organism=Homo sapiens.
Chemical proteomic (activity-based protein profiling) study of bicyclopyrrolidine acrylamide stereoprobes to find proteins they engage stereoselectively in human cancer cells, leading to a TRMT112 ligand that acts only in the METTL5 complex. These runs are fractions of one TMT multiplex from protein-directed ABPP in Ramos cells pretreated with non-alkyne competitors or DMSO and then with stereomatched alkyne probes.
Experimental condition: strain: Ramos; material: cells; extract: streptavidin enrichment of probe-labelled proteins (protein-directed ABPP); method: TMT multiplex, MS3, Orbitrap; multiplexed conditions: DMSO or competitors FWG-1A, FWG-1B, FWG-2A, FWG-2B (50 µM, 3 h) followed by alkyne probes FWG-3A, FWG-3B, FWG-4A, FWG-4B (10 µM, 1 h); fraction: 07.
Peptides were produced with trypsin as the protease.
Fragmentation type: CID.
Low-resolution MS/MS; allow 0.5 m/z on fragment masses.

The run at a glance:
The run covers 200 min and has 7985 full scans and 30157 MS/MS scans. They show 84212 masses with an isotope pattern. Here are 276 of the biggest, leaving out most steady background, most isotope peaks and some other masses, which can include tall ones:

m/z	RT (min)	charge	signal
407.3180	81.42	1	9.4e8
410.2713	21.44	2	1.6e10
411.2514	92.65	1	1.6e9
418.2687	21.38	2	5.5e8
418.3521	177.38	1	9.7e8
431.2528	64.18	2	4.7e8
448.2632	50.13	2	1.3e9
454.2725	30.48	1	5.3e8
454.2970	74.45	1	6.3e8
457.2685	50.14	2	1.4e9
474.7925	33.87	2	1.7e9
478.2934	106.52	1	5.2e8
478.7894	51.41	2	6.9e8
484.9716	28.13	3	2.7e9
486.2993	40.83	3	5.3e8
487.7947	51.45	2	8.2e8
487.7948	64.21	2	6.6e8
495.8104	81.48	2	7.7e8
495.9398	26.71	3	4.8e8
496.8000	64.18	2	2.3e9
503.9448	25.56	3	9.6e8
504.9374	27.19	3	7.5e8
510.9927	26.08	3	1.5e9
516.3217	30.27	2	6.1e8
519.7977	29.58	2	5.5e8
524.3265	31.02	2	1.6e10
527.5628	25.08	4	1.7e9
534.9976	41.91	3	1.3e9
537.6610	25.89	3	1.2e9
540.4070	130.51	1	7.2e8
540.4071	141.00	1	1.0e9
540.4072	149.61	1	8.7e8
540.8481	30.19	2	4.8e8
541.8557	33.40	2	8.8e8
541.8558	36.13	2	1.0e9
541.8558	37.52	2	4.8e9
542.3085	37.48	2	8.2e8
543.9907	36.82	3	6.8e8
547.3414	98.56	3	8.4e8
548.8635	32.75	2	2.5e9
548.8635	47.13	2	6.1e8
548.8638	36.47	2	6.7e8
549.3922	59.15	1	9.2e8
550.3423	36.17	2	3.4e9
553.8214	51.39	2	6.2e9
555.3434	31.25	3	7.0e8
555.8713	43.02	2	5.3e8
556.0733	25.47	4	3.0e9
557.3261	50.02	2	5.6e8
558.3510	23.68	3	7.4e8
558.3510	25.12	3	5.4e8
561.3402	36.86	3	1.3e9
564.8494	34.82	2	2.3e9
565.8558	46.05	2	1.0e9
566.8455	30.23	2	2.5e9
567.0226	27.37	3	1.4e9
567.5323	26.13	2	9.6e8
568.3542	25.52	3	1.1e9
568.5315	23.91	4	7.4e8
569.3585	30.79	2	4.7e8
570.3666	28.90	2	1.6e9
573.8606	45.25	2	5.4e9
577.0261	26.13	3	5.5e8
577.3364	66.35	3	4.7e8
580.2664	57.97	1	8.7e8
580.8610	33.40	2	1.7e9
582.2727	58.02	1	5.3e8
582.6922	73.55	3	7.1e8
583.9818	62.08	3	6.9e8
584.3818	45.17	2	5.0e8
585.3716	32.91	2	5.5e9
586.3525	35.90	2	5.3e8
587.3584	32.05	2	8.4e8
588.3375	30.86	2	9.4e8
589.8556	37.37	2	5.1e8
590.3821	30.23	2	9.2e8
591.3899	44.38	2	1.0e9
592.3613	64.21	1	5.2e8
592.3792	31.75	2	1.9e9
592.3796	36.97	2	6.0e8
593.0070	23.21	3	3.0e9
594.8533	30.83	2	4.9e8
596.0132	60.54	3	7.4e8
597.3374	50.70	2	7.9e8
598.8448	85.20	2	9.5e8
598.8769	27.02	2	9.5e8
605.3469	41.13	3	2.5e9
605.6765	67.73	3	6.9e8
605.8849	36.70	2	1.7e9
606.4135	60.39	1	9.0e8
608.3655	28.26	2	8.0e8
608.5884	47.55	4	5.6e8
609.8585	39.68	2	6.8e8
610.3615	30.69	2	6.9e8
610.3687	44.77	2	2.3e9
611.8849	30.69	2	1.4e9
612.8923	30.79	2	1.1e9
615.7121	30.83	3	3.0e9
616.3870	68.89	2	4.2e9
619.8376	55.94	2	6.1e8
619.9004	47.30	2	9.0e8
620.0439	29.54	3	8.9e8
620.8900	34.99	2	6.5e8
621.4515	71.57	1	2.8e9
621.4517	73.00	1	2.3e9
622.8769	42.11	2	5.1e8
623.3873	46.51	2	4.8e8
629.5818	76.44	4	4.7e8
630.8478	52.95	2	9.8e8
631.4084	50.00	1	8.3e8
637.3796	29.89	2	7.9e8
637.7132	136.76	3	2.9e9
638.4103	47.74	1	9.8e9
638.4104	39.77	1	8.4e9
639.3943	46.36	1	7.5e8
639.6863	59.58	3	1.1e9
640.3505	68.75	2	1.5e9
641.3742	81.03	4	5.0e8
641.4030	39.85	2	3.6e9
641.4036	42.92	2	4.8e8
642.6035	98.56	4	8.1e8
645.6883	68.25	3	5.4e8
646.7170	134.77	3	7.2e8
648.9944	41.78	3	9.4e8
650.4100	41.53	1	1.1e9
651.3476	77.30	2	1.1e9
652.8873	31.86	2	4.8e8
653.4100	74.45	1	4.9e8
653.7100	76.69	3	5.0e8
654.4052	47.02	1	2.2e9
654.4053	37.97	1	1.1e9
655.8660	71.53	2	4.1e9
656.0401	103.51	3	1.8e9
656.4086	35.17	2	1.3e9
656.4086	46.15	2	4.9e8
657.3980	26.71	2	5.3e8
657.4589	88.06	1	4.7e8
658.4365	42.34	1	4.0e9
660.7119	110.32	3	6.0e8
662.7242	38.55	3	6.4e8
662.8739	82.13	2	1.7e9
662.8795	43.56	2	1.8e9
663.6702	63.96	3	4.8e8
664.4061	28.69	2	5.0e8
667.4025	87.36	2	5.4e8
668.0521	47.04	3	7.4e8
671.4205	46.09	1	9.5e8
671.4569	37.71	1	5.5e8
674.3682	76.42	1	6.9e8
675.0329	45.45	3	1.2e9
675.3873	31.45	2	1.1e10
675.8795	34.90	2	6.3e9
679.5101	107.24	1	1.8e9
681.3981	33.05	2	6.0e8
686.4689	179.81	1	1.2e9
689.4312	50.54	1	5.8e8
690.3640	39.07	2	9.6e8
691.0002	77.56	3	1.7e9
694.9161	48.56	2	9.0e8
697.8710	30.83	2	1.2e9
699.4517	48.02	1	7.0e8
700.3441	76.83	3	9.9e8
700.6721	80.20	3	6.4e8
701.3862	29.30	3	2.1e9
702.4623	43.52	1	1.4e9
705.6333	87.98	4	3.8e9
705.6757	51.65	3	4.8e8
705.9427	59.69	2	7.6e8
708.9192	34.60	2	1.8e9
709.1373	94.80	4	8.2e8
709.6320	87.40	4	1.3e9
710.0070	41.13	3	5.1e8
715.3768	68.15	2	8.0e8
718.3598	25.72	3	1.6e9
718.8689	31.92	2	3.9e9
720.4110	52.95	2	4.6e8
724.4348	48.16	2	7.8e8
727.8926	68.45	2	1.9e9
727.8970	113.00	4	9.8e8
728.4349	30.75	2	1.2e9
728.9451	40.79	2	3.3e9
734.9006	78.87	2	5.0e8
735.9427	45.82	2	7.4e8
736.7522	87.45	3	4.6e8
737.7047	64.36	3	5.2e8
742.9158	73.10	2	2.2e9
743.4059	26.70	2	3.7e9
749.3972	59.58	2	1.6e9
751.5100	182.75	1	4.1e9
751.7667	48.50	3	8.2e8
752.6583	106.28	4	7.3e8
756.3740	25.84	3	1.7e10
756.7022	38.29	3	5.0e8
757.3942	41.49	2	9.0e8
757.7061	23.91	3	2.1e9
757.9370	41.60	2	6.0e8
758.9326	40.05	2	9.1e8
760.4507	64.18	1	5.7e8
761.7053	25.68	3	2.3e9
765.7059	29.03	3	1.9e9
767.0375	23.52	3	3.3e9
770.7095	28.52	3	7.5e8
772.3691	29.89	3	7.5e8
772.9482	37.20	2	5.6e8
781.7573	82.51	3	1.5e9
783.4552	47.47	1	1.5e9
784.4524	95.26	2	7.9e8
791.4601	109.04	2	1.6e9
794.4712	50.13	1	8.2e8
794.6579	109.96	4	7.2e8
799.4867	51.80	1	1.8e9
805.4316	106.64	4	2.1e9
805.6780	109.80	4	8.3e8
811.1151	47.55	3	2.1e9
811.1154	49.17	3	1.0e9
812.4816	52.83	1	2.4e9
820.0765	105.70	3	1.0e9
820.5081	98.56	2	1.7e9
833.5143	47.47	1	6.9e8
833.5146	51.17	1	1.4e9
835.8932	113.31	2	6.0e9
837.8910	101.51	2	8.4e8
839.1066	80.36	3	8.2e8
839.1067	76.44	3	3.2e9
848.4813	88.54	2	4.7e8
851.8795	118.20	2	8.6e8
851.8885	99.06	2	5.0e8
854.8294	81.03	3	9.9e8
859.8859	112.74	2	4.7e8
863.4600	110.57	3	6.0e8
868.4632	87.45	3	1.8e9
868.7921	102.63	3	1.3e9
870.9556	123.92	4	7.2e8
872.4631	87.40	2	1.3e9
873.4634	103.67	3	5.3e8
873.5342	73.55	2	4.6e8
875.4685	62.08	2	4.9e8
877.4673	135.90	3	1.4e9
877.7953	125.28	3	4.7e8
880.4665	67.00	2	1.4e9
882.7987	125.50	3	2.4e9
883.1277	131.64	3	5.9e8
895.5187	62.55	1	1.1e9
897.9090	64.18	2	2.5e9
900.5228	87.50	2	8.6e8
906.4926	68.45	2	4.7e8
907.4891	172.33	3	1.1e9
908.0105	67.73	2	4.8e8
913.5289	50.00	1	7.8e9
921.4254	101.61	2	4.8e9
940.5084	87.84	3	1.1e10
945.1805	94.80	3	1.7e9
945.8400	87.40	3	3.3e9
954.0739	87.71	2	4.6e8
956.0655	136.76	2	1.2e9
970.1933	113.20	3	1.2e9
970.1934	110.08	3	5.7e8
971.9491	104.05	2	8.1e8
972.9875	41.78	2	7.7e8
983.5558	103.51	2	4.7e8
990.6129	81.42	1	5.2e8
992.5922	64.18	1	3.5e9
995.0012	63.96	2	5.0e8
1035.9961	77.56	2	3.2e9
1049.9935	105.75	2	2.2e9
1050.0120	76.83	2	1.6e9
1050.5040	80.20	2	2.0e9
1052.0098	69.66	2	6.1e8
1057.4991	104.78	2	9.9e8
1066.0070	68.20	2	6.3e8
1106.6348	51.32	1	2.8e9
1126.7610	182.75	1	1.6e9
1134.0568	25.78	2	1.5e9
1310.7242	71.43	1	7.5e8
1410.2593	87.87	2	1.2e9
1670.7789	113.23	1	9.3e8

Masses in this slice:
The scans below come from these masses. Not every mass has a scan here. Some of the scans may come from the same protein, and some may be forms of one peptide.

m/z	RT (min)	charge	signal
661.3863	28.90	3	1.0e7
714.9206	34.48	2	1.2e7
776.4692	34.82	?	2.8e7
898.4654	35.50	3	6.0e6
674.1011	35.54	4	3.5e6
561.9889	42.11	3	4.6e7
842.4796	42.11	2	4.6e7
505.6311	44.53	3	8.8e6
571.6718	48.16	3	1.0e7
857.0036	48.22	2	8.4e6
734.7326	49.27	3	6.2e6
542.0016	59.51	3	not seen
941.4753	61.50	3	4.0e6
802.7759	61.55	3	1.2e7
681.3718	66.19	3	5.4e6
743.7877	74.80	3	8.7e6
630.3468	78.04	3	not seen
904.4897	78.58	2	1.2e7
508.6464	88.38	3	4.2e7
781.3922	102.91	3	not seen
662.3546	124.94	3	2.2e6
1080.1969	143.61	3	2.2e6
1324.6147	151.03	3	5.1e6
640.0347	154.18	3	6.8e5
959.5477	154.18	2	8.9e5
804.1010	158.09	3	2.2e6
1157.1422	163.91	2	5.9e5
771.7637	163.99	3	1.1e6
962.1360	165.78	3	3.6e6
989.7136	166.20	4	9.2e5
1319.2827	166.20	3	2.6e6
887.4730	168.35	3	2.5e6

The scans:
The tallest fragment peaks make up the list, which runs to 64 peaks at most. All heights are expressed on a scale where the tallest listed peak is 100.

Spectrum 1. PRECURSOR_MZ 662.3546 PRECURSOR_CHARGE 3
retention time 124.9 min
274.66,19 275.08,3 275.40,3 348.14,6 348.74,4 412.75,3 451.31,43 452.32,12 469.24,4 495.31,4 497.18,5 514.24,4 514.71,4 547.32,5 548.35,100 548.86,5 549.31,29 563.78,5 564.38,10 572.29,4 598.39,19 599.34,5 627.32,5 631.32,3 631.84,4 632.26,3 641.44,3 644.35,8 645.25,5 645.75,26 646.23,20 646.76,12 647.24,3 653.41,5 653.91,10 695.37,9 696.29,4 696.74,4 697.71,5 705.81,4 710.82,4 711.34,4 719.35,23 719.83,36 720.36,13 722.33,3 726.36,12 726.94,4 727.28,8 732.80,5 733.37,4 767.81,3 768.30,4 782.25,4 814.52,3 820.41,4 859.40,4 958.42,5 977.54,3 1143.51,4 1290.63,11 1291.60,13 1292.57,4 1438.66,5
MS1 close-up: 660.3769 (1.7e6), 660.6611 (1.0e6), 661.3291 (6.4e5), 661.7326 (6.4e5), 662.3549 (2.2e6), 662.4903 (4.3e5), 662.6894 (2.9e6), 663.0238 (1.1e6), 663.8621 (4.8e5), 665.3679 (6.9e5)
Fragment ions: y1 451.31 | y2 548.35 | y2^2+ 274.66 | y3 695.37 | y6^2+ 514.24 | b6 631.32 | b8 859.40 | b9 958.42 | b11 1143.51 | b11^2+ 572.29 | b12 1290.63 | b12^2+ 645.75 | b13^2+ 719.83 | b14^2+ 767.81 | y1 13C 452.32 | y3 13C 696.29
Peptide candidates:
#1 ITSEAEDLVANFFPK[+304.2071], probability 98%

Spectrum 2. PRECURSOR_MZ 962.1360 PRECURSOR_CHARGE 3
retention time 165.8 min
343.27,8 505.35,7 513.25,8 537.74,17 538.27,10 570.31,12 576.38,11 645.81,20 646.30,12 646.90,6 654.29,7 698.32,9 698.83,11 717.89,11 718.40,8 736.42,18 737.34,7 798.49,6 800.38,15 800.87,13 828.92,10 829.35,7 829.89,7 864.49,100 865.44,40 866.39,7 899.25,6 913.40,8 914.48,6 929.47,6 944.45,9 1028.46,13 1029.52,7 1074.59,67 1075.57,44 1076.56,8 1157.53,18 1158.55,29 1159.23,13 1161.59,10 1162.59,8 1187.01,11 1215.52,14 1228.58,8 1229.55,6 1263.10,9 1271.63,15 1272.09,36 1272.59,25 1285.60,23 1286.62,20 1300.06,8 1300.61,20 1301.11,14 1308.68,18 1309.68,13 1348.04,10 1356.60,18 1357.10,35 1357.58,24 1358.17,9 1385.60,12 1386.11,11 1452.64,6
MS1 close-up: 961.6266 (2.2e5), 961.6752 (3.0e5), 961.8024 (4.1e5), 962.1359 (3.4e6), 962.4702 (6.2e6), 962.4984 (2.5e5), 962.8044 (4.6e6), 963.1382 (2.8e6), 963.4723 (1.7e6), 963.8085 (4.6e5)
Fragment ions: y4 343.27 | y6 513.25 | y7 570.31 | y9 798.49 | y10 913.40 | y11 1028.46 | y12 1157.53 | y13 1228.58 | y14 1285.60 | b2 505.35 | b3 576.38 | b4 736.42 | b7 1074.59 | b8 1161.59 | b9 1308.68 | b11 1452.64 | b12^2+ 800.38 | b13^2+ 828.92 | b20^2+ 1187.01 | b21^2+ 1215.52 | b22^2+ 1272.09 | b23^2+ 1300.61 | b24^2+ 1357.10 | b25^2+ 1385.60 | b4-H2O 718.40 | b6-NH3 944.45 | b5 or b14^2+ 864.49 | b4 13C 737.34 | y10 13C 914.48 | y11 13C 1029.52 | b7 13C 1075.57 | b8 13C 1162.59 | y13 13C 1229.55 | y14 13C 1286.62 | b9 13C 1309.68
Peptide candidates:
#1 [+304.2071]-SLAC[+57.0215]QPISFSGFGAEDDDLGGLGLGP, probability 99%

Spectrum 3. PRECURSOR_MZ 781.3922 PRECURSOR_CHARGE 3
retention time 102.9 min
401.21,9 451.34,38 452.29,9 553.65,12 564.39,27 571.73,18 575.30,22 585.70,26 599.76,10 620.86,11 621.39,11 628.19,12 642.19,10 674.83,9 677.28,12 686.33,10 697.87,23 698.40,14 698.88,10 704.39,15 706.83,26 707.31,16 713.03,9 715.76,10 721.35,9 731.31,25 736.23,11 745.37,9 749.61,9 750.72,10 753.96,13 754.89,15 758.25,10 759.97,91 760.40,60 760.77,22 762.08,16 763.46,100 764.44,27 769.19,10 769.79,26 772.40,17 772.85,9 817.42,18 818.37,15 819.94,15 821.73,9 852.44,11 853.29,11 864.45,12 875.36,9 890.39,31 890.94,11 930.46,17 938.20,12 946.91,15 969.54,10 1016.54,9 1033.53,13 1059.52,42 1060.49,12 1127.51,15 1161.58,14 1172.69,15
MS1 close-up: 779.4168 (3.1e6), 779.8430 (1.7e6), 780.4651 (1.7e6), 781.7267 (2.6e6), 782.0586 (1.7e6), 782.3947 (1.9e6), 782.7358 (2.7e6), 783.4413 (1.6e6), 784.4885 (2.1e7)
Fragment ions: y4 575.30 | y5 704.39 | y6 817.42 | y7 930.46 | y8 1059.52 | y9 1172.69 | y11^2+ 713.03 | y15^2+ 938.20 | b7^2+ 585.70 | b9^2+ 706.83 | b10^2+ 763.46 | b11^2+ 819.94 | y5-H2O 686.33 | a5 890.39 | b8^2+ or b3 642.19 | y8 13C 1060.49
Peptide candidates:
#1 [+304.2071]-YSSM[+15.9949]EDHLEILEWTLR, probability 99%

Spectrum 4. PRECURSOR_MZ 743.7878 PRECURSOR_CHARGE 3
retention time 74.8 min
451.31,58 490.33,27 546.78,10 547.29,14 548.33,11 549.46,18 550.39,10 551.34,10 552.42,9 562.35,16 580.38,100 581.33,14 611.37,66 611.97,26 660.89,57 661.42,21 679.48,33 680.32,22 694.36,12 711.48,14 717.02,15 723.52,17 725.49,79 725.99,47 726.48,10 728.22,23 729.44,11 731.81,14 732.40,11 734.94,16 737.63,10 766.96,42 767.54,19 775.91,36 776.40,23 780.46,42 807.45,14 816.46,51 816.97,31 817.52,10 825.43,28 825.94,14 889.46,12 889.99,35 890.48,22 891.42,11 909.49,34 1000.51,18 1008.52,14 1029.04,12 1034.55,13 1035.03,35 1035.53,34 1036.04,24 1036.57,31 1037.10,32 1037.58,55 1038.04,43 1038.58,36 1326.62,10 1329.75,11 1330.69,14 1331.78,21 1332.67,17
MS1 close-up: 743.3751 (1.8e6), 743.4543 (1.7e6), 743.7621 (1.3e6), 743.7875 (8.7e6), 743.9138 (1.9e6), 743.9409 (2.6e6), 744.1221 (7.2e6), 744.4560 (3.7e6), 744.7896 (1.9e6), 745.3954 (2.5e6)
Fragment ions: y1 451.31 | y2 580.38 | y3 679.48 | y4 780.46 | y5 909.49 | y6 1008.52 | b3^2+ 490.33 | b4^2+ 546.78 | b5^2+ 611.37 | b6^2+ 660.89 | b7^2+ 725.49 | b8^2+ 775.91 | b9^2+ 825.43 | b10^2+ 889.99 | y2-H2O 562.35 | b8-H2O^2+ 766.96 | b9-H2O^2+ 816.46 | y2 13C 581.33
Peptide candidates:
#1 [+304.2071]-K[+304.2071]LELEVETVEK[+304.2071], probability 99%

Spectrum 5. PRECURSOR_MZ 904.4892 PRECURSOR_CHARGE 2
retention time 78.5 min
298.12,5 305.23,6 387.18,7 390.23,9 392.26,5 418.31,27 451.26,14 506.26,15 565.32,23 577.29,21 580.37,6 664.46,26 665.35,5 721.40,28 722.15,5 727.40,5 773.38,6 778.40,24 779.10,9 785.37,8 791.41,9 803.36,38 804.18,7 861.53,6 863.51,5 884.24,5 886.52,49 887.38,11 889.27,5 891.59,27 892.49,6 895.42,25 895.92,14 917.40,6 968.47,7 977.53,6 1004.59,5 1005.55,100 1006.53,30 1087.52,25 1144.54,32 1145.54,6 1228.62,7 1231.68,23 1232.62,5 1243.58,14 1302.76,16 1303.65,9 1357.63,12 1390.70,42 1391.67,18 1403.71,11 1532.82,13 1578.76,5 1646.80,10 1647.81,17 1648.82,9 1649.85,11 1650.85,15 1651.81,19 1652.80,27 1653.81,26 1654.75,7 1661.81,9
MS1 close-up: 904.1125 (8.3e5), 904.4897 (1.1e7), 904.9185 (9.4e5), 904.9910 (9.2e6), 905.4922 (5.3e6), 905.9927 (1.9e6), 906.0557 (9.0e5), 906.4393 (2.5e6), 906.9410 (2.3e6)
Fragment ions: y1 451.26 | y2 580.37 | y3 727.40 | y6 1087.52 | b1 392.26 | b4 721.40 | b6 968.47 | b8 1228.62 | b9 1357.63 | precursor-H2O^2+ 895.42
Peptide candidates:
#1 [+304.2071]-SLTDSC[+57.0215]LFEK[+304.2071], probability 90%

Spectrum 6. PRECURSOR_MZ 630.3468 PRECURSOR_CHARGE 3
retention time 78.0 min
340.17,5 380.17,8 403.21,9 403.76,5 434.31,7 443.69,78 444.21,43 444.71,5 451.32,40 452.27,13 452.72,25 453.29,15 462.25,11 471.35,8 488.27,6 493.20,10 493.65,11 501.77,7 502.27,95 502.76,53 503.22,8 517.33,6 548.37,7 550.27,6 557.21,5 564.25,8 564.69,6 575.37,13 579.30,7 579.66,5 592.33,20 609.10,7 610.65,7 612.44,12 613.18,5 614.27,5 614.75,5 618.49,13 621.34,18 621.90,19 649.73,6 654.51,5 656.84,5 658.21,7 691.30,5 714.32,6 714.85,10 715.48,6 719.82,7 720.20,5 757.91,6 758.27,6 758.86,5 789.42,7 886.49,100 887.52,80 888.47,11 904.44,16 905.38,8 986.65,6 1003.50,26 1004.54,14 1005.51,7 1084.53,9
Fragment ions: y4 462.25 | y5 575.37 | y7 789.42 | y8 886.49 | y8^2+ 443.69 | b3 592.33 | b6 904.44 | b6^2+ 452.72 | b7 1003.50 | b7^2+ 502.27 | b11^2+ 714.85 | a3 564.25 | y9^2+ or b7-H2O^2+ 493.20 | b6 13C 905.38 | b7 13C 1004.54
Peptide candidates:
#1 [+304.2071]-ATDPSQVPDVISSIR, probability 99%

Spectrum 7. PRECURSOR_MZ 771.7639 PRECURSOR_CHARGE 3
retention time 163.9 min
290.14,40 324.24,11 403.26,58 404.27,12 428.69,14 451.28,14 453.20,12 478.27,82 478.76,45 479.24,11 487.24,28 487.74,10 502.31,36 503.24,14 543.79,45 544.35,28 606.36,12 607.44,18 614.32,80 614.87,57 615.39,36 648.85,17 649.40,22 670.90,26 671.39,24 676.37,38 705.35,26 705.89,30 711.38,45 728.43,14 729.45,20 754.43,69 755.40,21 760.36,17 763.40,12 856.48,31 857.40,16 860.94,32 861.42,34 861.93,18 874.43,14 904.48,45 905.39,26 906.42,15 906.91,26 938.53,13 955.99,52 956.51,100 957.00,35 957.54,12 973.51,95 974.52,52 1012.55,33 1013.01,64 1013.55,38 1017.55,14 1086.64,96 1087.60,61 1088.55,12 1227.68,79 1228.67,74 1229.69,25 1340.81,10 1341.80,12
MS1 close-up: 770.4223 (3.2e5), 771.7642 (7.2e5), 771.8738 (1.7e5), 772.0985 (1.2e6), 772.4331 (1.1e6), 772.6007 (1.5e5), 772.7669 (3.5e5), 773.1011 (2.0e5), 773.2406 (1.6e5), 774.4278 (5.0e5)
Fragment ions: y2 290.14 | y3 403.26 | y4 502.31 | y5 615.39 | y7 904.48 | y8 1017.55 | y10 1227.68 | y10^2+ 614.32 | y11 1340.81 | y11^2+ 670.90 | b3 676.37 | b5 874.43 | b6 973.51 | b6^2+ 487.24 | b7 1086.64 | b9^2+ 648.85 | b10^2+ 705.89 | b13^2+ 906.91 | b14^2+ 955.99 | b15^2+ 1013.01 | b2-NH3 544.35 | b5-H2O 856.48 | y3 13C 404.27 | y4 13C 503.24 | y7 13C 905.39 | b6 13C 974.52 | b7 13C 1087.60 | y10 13C 1228.67
Peptide candidates:
#1 [+304.2071]-QQDPTVLPLLEC[+57.0215]IVLDR, probability 99%

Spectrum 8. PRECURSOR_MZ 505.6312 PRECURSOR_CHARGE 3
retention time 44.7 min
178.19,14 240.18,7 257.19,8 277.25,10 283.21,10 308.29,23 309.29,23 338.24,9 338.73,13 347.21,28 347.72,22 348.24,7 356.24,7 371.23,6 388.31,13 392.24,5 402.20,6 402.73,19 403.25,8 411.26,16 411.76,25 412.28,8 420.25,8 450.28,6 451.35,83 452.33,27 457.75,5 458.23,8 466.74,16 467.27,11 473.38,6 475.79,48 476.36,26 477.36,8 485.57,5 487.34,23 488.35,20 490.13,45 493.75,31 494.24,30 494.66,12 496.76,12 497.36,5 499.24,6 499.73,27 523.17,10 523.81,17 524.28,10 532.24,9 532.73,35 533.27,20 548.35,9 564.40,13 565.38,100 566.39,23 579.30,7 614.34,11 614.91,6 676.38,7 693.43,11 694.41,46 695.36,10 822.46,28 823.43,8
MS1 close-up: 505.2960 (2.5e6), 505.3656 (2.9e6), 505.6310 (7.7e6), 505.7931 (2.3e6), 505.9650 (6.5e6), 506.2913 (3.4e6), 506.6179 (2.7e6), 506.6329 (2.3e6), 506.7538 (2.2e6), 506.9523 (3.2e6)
Fragment ions: y1 451.35 | y3 693.43 | y3^2+ 347.21 | y4^2+ 411.26 | y6^2+ 532.24 | b3 694.41 | b4 822.46 | b6^2+ 533.27 | y2^2+ or b2^2+ 283.21 | b5-H2O^2+ or y5-H2O^2+ 466.74 | y5^2+ or b5^2+ 475.79 | y2 or b2 565.38 | precursor-H2O^3+ 499.73 | b3 13C 695.36 | b4 13C 823.43
Peptide candidates:
#1 [+304.2071]-FLEQQNK[+304.2071], probability 90%

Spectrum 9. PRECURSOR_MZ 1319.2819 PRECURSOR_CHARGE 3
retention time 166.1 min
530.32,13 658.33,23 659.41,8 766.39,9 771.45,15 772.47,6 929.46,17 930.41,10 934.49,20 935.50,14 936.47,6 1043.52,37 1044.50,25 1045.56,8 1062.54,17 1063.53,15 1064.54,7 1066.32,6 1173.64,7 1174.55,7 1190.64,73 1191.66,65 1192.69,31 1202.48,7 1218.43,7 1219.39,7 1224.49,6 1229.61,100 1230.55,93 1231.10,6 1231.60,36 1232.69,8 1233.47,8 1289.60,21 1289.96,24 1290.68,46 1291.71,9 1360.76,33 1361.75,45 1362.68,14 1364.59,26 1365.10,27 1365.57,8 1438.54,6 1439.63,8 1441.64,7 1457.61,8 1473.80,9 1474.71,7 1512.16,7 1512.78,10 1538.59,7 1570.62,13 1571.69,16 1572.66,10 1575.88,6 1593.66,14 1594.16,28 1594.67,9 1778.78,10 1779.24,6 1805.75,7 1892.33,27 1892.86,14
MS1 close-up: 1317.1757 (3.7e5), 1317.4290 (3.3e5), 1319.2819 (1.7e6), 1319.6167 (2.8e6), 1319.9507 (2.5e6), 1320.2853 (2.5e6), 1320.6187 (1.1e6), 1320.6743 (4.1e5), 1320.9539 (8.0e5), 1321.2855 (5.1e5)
Fragment ions: y4 530.32 | y5 658.33 | y6 771.45 | y7 934.49 | y8 1062.54 | y9 1190.64 | y10 1289.60 | y11 1360.76 | y12 1473.80 | y23^2+ 1364.59 | y24^2+ 1457.61 | b4 766.39 | b5 929.46 | b6 1043.52 | b7 1229.61 | b9 1441.64 | b10 1570.62 | b23^2+ 1512.16 | b24^2+ 1593.66 | y9-NH3 1173.64 | b22-H2O^2+ 1438.54 | b18-H2O^2+ or b18-NH3^2+ 1233.47 | y5 13C 659.41 | y6 13C 772.47 | b5 13C 930.41 | y7 13C 935.50 | b6 13C 1044.50 | b7 13C 1230.55 | y12 13C 1474.71 | b10 13C 1571.69
Peptide candidates:
#1 [+304.2071]-AQDFYNWPDESFDEMDSTLAVQQYIQQNIR, probability 99%

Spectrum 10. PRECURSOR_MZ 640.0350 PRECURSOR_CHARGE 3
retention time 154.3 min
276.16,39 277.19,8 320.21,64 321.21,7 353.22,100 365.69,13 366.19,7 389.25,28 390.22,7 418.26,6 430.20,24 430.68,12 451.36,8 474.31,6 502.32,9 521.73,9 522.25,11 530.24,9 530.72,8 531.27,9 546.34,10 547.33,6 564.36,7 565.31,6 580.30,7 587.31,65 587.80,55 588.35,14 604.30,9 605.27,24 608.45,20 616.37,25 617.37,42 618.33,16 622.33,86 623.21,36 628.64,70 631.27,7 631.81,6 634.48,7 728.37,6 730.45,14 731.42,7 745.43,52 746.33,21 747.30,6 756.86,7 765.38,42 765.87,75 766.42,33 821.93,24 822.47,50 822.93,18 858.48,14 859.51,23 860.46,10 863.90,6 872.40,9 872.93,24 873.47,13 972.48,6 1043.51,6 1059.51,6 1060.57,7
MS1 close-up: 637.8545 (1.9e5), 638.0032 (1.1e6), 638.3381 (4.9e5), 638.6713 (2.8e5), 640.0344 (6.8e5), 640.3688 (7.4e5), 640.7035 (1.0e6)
Fragment ions: y2 276.16 | y3 389.25 | y4 502.32 | y5 616.37 | y6 745.43 | y7 858.48 | y8 972.48 | y9 1059.51 | y9^2+ 530.24 | b1 418.26 | b2 546.34 | b3 617.37 | b4 730.45 | b5 859.51 | b7 1060.57 | b7^2+ 531.27 | b8^2+ 587.31 | b11^2+ 765.87 | b12^2+ 822.47 | b13^2+ 872.93 | y6-NH3 728.37 | b7-NH3 1043.51 | y7^2+ or b5^2+ 430.20 | b3 13C 618.33 | b4 13C 731.42 | y6 13C 746.33 | b5 13C 860.46
Peptide candidates:
#1 [+304.2071]-IQALESNLENLLTR, probability 99%

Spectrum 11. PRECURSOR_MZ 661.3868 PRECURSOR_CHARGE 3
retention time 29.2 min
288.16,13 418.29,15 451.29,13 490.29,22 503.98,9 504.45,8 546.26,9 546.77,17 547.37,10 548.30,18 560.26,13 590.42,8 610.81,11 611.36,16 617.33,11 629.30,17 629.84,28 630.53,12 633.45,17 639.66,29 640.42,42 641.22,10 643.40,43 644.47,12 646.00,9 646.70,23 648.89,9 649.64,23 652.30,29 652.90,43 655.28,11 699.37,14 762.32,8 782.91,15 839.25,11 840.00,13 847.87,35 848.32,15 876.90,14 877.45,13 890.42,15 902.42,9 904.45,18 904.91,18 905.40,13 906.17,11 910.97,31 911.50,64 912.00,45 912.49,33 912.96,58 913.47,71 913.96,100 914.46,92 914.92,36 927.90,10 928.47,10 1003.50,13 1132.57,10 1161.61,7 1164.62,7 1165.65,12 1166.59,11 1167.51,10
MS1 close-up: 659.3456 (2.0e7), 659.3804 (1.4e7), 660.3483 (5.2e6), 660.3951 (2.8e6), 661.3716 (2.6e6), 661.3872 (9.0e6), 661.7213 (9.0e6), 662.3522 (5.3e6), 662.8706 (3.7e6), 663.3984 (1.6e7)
Fragment ions: y4 560.26 | y6 762.32 | y7 890.42 | y8 1003.50 | y9 1132.57 | y10^2+ 782.91 | b1 418.29 | b3^2+ 490.29 | b4^2+ 546.77 | b5^2+ 611.36 | b9^2+ 840.00 | b10^2+ 904.91
Peptide candidates:
#1 [+304.2071]-LK[+304.2071]EIQTTQQER, probability 95%

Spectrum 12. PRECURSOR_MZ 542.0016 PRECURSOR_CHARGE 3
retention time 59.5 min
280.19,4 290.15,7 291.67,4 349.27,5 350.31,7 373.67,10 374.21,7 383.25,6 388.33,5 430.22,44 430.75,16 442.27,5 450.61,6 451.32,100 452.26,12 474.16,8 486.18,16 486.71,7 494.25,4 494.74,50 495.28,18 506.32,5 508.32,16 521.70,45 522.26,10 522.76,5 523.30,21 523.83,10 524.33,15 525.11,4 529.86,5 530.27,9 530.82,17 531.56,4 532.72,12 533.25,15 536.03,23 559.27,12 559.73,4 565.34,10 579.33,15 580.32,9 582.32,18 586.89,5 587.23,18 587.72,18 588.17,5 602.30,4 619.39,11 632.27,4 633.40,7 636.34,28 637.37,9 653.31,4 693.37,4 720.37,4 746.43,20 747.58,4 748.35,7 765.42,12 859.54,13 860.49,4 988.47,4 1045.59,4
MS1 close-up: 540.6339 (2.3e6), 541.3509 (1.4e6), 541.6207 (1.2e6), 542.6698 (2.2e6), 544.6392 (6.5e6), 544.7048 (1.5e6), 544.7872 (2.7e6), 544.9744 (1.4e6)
Fragment ions: y1 451.32 | y2 579.33 | y2^2+ 290.15 | y3 636.34 | y4 765.42 | y4^2+ 383.25 | b3 633.40 | b4 746.43 | b4^2+ 373.67 | b5 859.54 | b5^2+ 430.22 | b6 988.47 | b6^2+ 494.74 | b7 1045.59 | b7^2+ 523.30 | b8^2+ 587.23 | y3-NH3 619.39 | y4-NH3 748.35 | precursor-H2O^3+ 536.03 | y1 13C 452.26 | y3 13C 637.37 | b4 13C 747.58
Peptide candidates:
#1 [+304.2071]-TVQILEGQK[+304.2071], probability 99%

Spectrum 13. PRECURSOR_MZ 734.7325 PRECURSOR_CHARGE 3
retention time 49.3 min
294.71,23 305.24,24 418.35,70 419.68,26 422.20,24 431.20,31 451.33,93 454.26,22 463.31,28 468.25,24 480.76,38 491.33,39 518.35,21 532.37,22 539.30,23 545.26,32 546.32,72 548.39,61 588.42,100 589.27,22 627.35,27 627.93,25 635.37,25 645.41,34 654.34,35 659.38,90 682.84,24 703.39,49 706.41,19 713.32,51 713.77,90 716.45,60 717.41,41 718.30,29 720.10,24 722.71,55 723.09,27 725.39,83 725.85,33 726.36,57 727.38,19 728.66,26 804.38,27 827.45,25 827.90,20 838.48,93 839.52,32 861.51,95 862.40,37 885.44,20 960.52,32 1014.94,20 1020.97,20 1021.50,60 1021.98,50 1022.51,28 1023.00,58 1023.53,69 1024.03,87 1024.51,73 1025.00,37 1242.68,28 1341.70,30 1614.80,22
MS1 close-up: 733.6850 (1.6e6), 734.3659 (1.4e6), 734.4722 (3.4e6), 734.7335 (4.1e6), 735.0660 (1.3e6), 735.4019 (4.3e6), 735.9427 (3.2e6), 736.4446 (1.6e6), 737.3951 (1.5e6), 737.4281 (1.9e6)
Fragment ions: y1 451.33 | y2 588.42 | y2^2+ 294.71 | y3 703.39 | y4 804.38 | y5 861.51 | y5^2+ 431.20 | y6 960.52 | y6^2+ 480.76 | y7^2+ 545.26 | y10^2+ 682.84 | b1 468.25 | b3 654.34 | b4 725.39 | b5 838.48 | b6^2+ 463.31 | b9 1242.68 | b10 1341.70 | b13 1614.80 | b8-H2O^2+ 548.39 | precursor-H2O^3+ 728.66 | y2 13C 589.27 | b5 13C 839.52 | y5 13C 862.40
Peptide candidates:
#1 [+304.2071]-YSVAISTSEVGTDHK[+304.2071], probability 99%

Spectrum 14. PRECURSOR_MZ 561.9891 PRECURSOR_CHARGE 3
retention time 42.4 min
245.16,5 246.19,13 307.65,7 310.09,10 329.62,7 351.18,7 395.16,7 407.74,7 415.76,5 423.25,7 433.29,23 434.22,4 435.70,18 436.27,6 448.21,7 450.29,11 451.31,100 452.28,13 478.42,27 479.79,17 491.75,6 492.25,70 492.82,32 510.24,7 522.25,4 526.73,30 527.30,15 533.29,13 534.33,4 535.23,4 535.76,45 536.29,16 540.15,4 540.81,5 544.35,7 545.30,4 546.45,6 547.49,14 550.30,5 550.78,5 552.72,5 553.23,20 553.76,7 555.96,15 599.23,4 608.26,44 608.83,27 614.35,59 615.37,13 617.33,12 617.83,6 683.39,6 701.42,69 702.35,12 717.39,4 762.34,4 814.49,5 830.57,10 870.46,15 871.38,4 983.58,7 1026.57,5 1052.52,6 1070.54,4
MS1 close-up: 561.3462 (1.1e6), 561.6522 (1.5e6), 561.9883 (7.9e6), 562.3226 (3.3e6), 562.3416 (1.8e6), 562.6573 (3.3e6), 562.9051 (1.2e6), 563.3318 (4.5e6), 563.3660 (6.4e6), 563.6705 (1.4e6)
Fragment ions: y1 451.31 | y2 614.35 | y2^2+ 307.65 | y3 701.42 | y3^2+ 351.18 | y4 814.49 | y4^2+ 407.74 | y6 1026.57 | b1 433.29 | b5 870.46 | b5^2+ 435.70 | b6 983.58 | b6^2+ 492.25 | b7 1070.54 | b7^2+ 535.76 | y3-H2O 683.39 | b2-NH3 544.35 | b7-H2O 1052.52 | b7-H2O^2+ 526.73 | b8-H2O^2+ 608.26 | a2 533.29 | b8^2+ or y8-H2O^2+ 617.33 | precursor-H2O^3+ 555.96 | b1 13C 434.22 | y1 13C 452.28 | y2 13C 615.37 | y3 13C 702.35 | b5 13C 871.38
Peptide candidates:
#1 [+304.2071]-QQPPDISYK[+304.2071], probability 99%

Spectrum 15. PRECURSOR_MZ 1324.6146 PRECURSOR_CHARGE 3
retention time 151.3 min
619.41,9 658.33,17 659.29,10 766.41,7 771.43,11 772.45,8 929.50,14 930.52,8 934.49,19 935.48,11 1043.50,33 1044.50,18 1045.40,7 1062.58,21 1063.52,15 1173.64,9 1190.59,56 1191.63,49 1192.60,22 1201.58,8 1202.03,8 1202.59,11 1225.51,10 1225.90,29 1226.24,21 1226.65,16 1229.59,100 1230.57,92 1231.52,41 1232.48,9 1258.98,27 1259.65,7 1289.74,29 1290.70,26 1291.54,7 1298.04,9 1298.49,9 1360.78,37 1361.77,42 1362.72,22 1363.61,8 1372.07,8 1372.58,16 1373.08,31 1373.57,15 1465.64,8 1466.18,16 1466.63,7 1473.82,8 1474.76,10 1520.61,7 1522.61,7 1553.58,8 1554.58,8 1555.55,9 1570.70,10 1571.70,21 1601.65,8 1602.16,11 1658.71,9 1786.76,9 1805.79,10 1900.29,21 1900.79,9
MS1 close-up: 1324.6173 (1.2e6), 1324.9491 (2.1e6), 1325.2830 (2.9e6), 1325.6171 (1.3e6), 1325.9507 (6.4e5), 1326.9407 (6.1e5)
Relative to scan 9, the neutral mass is about 16.00 Da heavier. Shared peaks include that scan's y5, y6, y7, y8, y9, y10, y11 and y12. Moved by the same mass, divided by the ion's charge: that scan's b24^2+ to 1601.65, y23^2+ to 1372.58, y24^2+ to 1465.64.
Fragment ions: y5 658.33 | y6 771.43 | y7 934.49 | y8 1062.58 | y9 1190.59 | y10 1289.74 | y11 1360.78 | y12 1473.82 | y20^2+ 1202.03 | y23^2+ 1372.58 | y24^2+ 1465.64 | y25^2+ 1522.61 | b3 619.41 | b4 766.41 | b5 929.50 | b6 1043.50 | b7 1229.59 | b10 1570.70 | b24^2+ 1601.65 | y9-NH3 1173.64 | b12-H2O 1786.76 | b5 13C 930.52 | y7 13C 935.48 | y8 13C 1063.52 | y9 13C 1191.63 | b7 13C 1230.57 | y10 13C 1290.70
Peptide candidates:
#1 [+304.2071]-AQDFYNWPDESFDEM[+15.9949]DSTLAVQQYIQQNIR, probability 90%

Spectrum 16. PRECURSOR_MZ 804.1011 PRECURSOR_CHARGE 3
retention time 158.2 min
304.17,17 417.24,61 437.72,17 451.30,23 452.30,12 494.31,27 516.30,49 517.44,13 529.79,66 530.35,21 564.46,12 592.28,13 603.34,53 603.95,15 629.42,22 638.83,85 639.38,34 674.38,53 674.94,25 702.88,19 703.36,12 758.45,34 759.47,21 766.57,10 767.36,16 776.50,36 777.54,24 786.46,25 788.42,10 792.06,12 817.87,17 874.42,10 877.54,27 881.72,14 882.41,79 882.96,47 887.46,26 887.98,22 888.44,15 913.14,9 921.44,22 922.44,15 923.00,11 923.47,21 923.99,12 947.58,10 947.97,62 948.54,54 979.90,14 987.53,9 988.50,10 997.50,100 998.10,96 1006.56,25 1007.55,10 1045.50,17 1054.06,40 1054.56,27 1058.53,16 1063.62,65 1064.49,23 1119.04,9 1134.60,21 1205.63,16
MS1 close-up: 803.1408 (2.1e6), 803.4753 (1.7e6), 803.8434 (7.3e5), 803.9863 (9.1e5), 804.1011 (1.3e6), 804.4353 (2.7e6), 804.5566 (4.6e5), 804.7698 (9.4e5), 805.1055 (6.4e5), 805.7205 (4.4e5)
Fragment ions: y2 304.17 | y3 417.24 | y4 516.30 | y5 629.42 | y6 776.50 | y7 877.54 | y8 1006.56 | y9 1063.62 | y10 1134.60 | y11^2+ 603.34 | b3 592.28 | b6 874.42 | b7 987.53 | b8 1058.53 | b10^2+ 638.83 | b11^2+ 674.38 | b12^2+ 702.88 | b13^2+ 767.36 | b14^2+ 817.87 | b16^2+ 947.97 | b17^2+ 997.50 | b18^2+ 1054.06 | b5-NH3 786.46 | b15-H2O^2+ 882.41 | b13-H2O^2+ or y6-H2O 758.45 | b17-H2O^2+ or y8-H2O 988.50 | y11 or b9 1205.63 | y4 13C 517.44 | y6 13C 777.54 | y8 13C 1007.55 | y9 13C 1064.49
Peptide candidates:
#1 [+304.2071]-SAEPNALAFAAGETFLVLER, probability 99%

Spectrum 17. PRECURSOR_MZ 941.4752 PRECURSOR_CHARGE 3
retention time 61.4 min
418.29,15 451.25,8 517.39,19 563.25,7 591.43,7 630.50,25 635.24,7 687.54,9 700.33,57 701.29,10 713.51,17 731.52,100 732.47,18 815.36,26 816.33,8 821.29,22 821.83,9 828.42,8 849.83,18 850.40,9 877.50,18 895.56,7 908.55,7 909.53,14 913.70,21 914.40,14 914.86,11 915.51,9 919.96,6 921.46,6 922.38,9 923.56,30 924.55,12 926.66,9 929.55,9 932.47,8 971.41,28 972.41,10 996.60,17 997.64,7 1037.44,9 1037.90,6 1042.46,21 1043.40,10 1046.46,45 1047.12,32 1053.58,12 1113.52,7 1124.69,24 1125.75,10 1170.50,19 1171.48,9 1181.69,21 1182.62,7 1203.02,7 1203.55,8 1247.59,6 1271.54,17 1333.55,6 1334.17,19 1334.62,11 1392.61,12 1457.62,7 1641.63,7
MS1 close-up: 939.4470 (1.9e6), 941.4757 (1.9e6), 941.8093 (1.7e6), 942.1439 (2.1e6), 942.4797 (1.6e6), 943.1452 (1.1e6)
Fragment ions: y7 700.33 | y8 815.36 | y9 914.40 | y10 971.41 | y11 1042.46 | y12 1113.52 | y13 1170.50 | y14 1271.54 | y16 1457.62 | y18 1641.63 | y18^2+ 821.29 | y19^2+ 849.83 | y24^2+ 1046.46 | y27^2+ 1203.55 | b1 418.29 | b2 517.39 | b3 630.50 | b4 731.52 | b5 828.42 | b7 996.60 | b8 1053.58 | b9 1124.69 | b10 1181.69 | b10^2+ 591.43 | b18^2+ 926.66 | b27^2+ 1334.17 | y24-H2O^2+ 1037.44 | b4-H2O 713.51 | b6-NH3 908.55 | y7 13C 701.29 | b4 13C 732.47 | y8 13C 816.33 | y10 13C 972.41 | b7 13C 997.64 | y11 13C 1043.40 | b9 13C 1125.75 | y13 13C 1171.48 | b10 13C 1182.62
Peptide candidates:
#1 [+304.2071]-LVLTPPAGAGPSGETGAAGVDGGC[+57.0215]GGRH, probability 99%

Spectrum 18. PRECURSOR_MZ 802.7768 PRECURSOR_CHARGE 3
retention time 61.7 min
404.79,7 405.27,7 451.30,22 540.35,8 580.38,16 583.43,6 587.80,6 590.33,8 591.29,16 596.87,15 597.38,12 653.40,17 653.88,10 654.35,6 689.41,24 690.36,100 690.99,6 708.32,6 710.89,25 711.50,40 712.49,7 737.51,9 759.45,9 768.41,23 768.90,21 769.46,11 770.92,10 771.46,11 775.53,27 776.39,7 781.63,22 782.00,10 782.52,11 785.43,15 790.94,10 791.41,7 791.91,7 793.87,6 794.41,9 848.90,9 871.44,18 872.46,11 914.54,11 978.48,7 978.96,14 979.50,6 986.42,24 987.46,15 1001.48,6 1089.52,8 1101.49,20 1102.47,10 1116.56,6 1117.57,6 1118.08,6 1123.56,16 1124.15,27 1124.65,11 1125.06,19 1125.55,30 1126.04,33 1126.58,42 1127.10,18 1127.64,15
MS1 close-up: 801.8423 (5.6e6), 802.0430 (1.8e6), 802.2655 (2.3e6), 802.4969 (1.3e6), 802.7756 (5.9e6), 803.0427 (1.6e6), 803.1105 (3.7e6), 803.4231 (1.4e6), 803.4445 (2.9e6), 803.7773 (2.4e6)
Fragment ions: y1 451.30 | y2 580.38 | y3 711.50 | y4 871.44 | y5 986.42 | y6 1101.49 | y9^2+ 708.32 | b1 737.51 | b2^2+ 404.79 | b5^2+ 540.35 | b6^2+ 596.87 | b7^2+ 653.40 | b8^2+ 710.89 | b9^2+ 768.41 | b12^2+ 978.96 | b9-H2O^2+ 759.45 | y3 13C 712.49 | y4 13C 872.46 | y5 13C 987.46 | y6 13C 1102.47
Peptide candidates:
#1 [+304.2071]-K[+304.2071]APSSLIDDC[+57.0215]MEK[+304.2071], probability 99%

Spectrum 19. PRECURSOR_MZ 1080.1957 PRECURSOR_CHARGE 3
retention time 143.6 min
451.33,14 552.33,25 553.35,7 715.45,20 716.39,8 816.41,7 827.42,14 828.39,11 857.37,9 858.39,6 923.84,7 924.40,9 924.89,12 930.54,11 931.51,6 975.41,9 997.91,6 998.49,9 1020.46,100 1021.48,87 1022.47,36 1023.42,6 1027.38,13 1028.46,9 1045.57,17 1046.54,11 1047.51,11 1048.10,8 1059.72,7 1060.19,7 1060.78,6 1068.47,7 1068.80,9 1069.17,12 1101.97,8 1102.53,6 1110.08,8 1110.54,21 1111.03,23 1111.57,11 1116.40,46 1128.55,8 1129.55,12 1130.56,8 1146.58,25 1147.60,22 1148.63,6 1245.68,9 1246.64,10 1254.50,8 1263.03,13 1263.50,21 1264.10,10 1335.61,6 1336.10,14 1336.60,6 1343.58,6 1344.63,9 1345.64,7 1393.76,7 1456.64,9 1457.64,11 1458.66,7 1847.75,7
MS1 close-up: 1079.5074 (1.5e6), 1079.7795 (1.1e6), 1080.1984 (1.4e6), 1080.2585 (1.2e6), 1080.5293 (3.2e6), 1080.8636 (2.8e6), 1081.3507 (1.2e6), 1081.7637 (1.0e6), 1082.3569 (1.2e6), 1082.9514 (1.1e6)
Fragment ions: y1 451.33 | y2 552.33 | y3 715.45 | y4 816.41 | y5 930.54 | y6 1045.57 | y7 1146.58 | y8 1245.68 | y17^2+ 1110.54 | b4 857.37 | b5 1020.46 | b8 1343.58 | b9 1456.64 | b13^2+ 924.40 | b19^2+ 1263.03 | y7-H2O 1128.55 | y7-NH3 1129.55 | y2 13C 553.35 | y3 13C 716.39 | b4 13C 858.39 | y5 13C 931.51 | y6 13C 1046.54 | y7-NH3 13C 1130.56 | y7 13C 1147.60
Peptide candidates:
#1 [+304.2071]-YEEMYPPEIGDFAFVTDNTYTK[+304.2071], probability 99%

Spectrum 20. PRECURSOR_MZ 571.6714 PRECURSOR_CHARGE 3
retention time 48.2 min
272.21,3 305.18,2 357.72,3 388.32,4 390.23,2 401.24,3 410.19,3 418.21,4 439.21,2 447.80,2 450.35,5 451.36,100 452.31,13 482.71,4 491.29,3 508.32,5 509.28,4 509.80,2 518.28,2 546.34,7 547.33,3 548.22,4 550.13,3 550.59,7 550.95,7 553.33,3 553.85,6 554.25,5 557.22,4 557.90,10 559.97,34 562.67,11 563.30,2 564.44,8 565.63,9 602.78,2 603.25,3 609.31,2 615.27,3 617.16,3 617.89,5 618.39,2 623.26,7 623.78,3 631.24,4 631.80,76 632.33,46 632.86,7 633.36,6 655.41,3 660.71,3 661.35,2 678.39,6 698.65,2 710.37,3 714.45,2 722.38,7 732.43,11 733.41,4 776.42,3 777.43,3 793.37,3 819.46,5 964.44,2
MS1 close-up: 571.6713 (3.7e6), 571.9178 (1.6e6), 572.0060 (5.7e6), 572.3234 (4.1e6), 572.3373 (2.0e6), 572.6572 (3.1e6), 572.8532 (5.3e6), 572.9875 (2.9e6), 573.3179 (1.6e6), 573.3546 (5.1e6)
Fragment ions: y1 451.36 | y2 564.44 | y3 678.39 | y4 793.37 | y6^2+ 491.29 | b5 732.43 | b6 819.46 | b10^2+ 631.80 | y4-NH3 776.42 | precursor-H2O^3+ 565.63 | y1 13C 452.31 | b5 13C 733.41
Peptide candidates:
#1 [+304.2071]-AAVSVSTDNIK[+304.2071], probability 99%

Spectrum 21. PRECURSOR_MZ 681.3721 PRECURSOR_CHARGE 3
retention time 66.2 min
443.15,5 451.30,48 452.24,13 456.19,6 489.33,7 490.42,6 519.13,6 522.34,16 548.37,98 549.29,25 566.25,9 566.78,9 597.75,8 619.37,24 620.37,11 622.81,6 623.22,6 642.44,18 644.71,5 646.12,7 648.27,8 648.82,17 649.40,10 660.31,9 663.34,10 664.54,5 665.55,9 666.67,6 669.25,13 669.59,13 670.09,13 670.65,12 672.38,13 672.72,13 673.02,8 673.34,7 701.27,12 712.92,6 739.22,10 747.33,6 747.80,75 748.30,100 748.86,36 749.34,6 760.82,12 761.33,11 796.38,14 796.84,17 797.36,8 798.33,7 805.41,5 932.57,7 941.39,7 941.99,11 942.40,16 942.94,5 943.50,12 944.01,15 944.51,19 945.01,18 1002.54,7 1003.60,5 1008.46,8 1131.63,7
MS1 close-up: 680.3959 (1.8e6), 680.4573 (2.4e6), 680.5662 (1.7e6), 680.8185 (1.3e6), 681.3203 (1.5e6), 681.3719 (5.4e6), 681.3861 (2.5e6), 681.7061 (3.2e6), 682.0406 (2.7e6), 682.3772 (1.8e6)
Fragment ions: y1 451.30 | y2 548.37 | y3 619.37 | y4 747.33 | b7 1008.46 | b8^2+ 597.75 | b9^2+ 648.82 | b11^2+ 748.30 | b12^2+ 796.84 | b2-H2O 489.33 | b4-H2O 663.34 | a3 566.25 | y1 13C 452.24 | y2 13C 549.29 | y3 13C 620.37 | b4-H2O 13C 664.54
Peptide candidates:
#1 [+304.2071]-DSSSVVEWTQAPK[+304.2071], probability 85%

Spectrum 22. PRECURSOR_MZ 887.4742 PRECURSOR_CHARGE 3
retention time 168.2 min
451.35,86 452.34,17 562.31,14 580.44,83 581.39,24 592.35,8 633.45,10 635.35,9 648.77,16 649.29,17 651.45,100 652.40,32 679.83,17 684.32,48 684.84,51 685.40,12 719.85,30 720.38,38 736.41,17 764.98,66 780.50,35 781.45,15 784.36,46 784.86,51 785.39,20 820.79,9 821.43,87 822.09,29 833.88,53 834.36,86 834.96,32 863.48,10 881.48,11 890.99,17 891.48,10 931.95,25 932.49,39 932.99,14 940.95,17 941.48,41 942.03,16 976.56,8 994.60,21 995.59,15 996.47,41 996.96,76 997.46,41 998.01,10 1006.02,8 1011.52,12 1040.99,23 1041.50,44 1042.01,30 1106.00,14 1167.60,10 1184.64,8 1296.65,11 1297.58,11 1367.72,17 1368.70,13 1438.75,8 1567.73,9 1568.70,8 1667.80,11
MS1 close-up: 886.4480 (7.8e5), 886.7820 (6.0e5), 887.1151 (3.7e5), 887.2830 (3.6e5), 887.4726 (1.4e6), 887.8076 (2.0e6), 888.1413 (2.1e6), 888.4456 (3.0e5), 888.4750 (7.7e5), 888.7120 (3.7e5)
Fragment ions: y1 451.35 | y2 580.44 | y3 651.45 | y4 780.50 | y5 881.48 | y6 994.60 | b6 1011.52 | b8^2+ 592.35 | b9 1296.65 | b9^2+ 649.29 | b10 1367.72 | b10^2+ 684.84 | b11 1438.75 | b11^2+ 719.85 | b12 1567.73 | b12^2+ 784.86 | b13^2+ 834.36 | b15^2+ 941.48 | b17^2+ 1041.50 | b18^2+ 1106.00 | y2-H2O 562.31 | y3-H2O 633.45 | y5-H2O 863.48 | y6-H2O 976.56 | b15-H2O^2+ 931.95 | b16-H2O^2+ 996.47 | y1 13C 452.34 | y2 13C 581.39 | y3 13C 652.40 | y4 13C 781.45 | y6 13C 995.59 | b9 13C 1297.58 | b10 13C 1368.70 | b12 13C 1568.70
Peptide candidates:
#1 [+304.2071]-TLC[+57.0215]NFAGDLAAEVITEAEK[+304.2071], probability 99%

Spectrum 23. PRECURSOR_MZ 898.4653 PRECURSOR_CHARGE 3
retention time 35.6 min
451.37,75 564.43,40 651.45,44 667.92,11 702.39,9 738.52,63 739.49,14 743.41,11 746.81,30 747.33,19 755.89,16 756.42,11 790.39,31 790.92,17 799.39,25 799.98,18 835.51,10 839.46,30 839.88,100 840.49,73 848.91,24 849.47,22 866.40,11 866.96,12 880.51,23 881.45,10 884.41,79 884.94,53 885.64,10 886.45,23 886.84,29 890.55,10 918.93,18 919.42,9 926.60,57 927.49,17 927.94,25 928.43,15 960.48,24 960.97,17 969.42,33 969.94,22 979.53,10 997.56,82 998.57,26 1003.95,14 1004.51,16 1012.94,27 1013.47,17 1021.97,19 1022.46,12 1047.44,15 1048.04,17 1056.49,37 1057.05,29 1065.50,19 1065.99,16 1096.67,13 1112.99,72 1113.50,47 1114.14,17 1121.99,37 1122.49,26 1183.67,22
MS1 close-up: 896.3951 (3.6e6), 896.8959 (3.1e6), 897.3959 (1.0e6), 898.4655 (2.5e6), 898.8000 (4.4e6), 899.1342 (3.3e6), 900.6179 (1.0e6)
Fragment ions: y1 451.37 | y2 564.43 | y3 651.45 | y4 738.52 | y5 839.46 | y6 926.60 | y7 997.56 | y8 1096.67 | y9 1183.67 | b13^2+ 755.89 | b14^2+ 799.39 | b15^2+ 848.91 | b16^2+ 884.41 | b17^2+ 927.94 | b19^2+ 1021.97 | b20^2+ 1065.50 | b21^2+ 1121.99 | b14-H2O^2+ 790.39 | b20-H2O^2+ 1056.49 | b4 or y13^2+ 743.41 | y4 13C 739.49 | y6 13C 927.49 | y7 13C 998.57
Peptide candidates:
#1 [+304.2071]-EATHSSGFSGSSASVASTSSIK[+304.2071], probability 99%

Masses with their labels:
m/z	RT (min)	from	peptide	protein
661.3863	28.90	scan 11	[+304.2071]-LK[+304.2071]EIQTTQQER	BUB1B
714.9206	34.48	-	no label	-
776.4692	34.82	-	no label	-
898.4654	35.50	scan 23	[+304.2071]-EATHSSGFSGSSASVASTSSIK[+304.2071]	BUB1B
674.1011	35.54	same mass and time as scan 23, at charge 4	[+304.2071]-EATHSSGFSGSSASVASTSSIK[+304.2071]	BUB1B
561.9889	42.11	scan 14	[+304.2071]-QQPPDISYK[+304.2071]	TBC1D4
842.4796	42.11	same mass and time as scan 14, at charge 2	[+304.2071]-QQPPDISYK[+304.2071]	TBC1D4
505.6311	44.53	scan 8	[+304.2071]-FLEQQNK[+304.2071]	-
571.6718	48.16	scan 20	[+304.2071]-AAVSVSTDNIK[+304.2071]	AKAP11
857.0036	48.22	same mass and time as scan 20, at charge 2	[+304.2071]-AAVSVSTDNIK[+304.2071]	AKAP11
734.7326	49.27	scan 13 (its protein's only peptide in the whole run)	[+304.2071]-YSVAISTSEVGTDHK[+304.2071]	TASOR (rests on one peptide)
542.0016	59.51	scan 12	[+304.2071]-TVQILEGQK[+304.2071]	BUB1B
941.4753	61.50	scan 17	[+304.2071]-LVLTPPAGAGPSGETGAAGVDGGC[+57.0215]GGRH	LIPE
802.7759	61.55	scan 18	[+304.2071]-K[+304.2071]APSSLIDDC[+57.0215]MEK[+304.2071]	TBC1D4
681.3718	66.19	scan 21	[+304.2071]-DSSSVVEWTQAPK[+304.2071]	-
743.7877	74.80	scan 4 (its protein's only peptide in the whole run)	[+304.2071]-K[+304.2071]LELEVETVEK[+304.2071]	HIRA (rests on one peptide)
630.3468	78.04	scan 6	[+304.2071]-ATDPSQVPDVISSIR	TBC1D4
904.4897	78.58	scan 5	[+304.2071]-SLTDSC[+57.0215]LFEK[+304.2071]	AKAP11
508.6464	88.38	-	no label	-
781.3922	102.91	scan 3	[+304.2071]-YSSM[+15.9949]EDHLEILEWTLR	POLD2
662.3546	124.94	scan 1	ITSEAEDLVANFFPK[+304.2071]	PSME3
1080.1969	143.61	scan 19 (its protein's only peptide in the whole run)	[+304.2071]-YEEMYPPEIGDFAFVTDNTYTK[+304.2071]	CCNB1 (rests on one peptide)
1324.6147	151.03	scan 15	[+304.2071]-AQDFYNWPDESFDEM[+15.9949]DSTLAVQQYIQQNIR	MOB4
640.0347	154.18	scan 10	[+304.2071]-IQALESNLENLLTR	TBC1D4
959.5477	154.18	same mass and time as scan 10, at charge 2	[+304.2071]-IQALESNLENLLTR	TBC1D4
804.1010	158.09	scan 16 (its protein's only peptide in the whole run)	[+304.2071]-SAEPNALAFAAGETFLVLER	NCKIPSD (rests on one peptide)
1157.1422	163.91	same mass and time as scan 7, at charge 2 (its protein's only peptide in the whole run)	[+304.2071]-QQDPTVLPLLEC[+57.0215]IVLDR	FBXL12 (rests on one peptide)
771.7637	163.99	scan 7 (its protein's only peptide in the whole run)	[+304.2071]-QQDPTVLPLLEC[+57.0215]IVLDR	FBXL12 (rests on one peptide)
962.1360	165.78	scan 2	[+304.2071]-SLAC[+57.0215]QPISFSGFGAEDDDLGGLGLGP	POLD2
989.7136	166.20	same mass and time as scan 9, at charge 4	[+304.2071]-AQDFYNWPDESFDEMDSTLAVQQYIQQNIR	MOB4
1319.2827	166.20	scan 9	[+304.2071]-AQDFYNWPDESFDEMDSTLAVQQYIQQNIR	MOB4
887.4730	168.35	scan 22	[+304.2071]-TLC[+57.0215]NFAGDLAAEVITEAEK[+304.2071]	AKAP11

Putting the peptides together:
- Scans 2 and 3: 2 peptides of DNA polymerase delta subunit 2 (POLD2, P49005). These scans cover residues 355-370 and 444-469 of its 469 residues.
- Scans 5, 20 and 22: 3 peptides of A-kinase anchor protein 11 (AKAP11, Q9UKA4). These scans cover residues 716-726, 1255-1273 and 1483-1492 of its 1901 residues.
- Scans 6, 10, 14 and 18: 4 peptides of TBC1 domain family member 4 (TBC1D4, O60343). These scans cover residues 161-175, 216-228, 945-953 and 1227-1240 of its 1298 residues.
- Scans 11, 12 and 23: 3 peptides of Mitotic checkpoint serine/threonine-protein kinase BUB1 beta (BUB1B, O60566). These scans cover residues 453-463, 678-699 and 932-940 of its 1050 residues.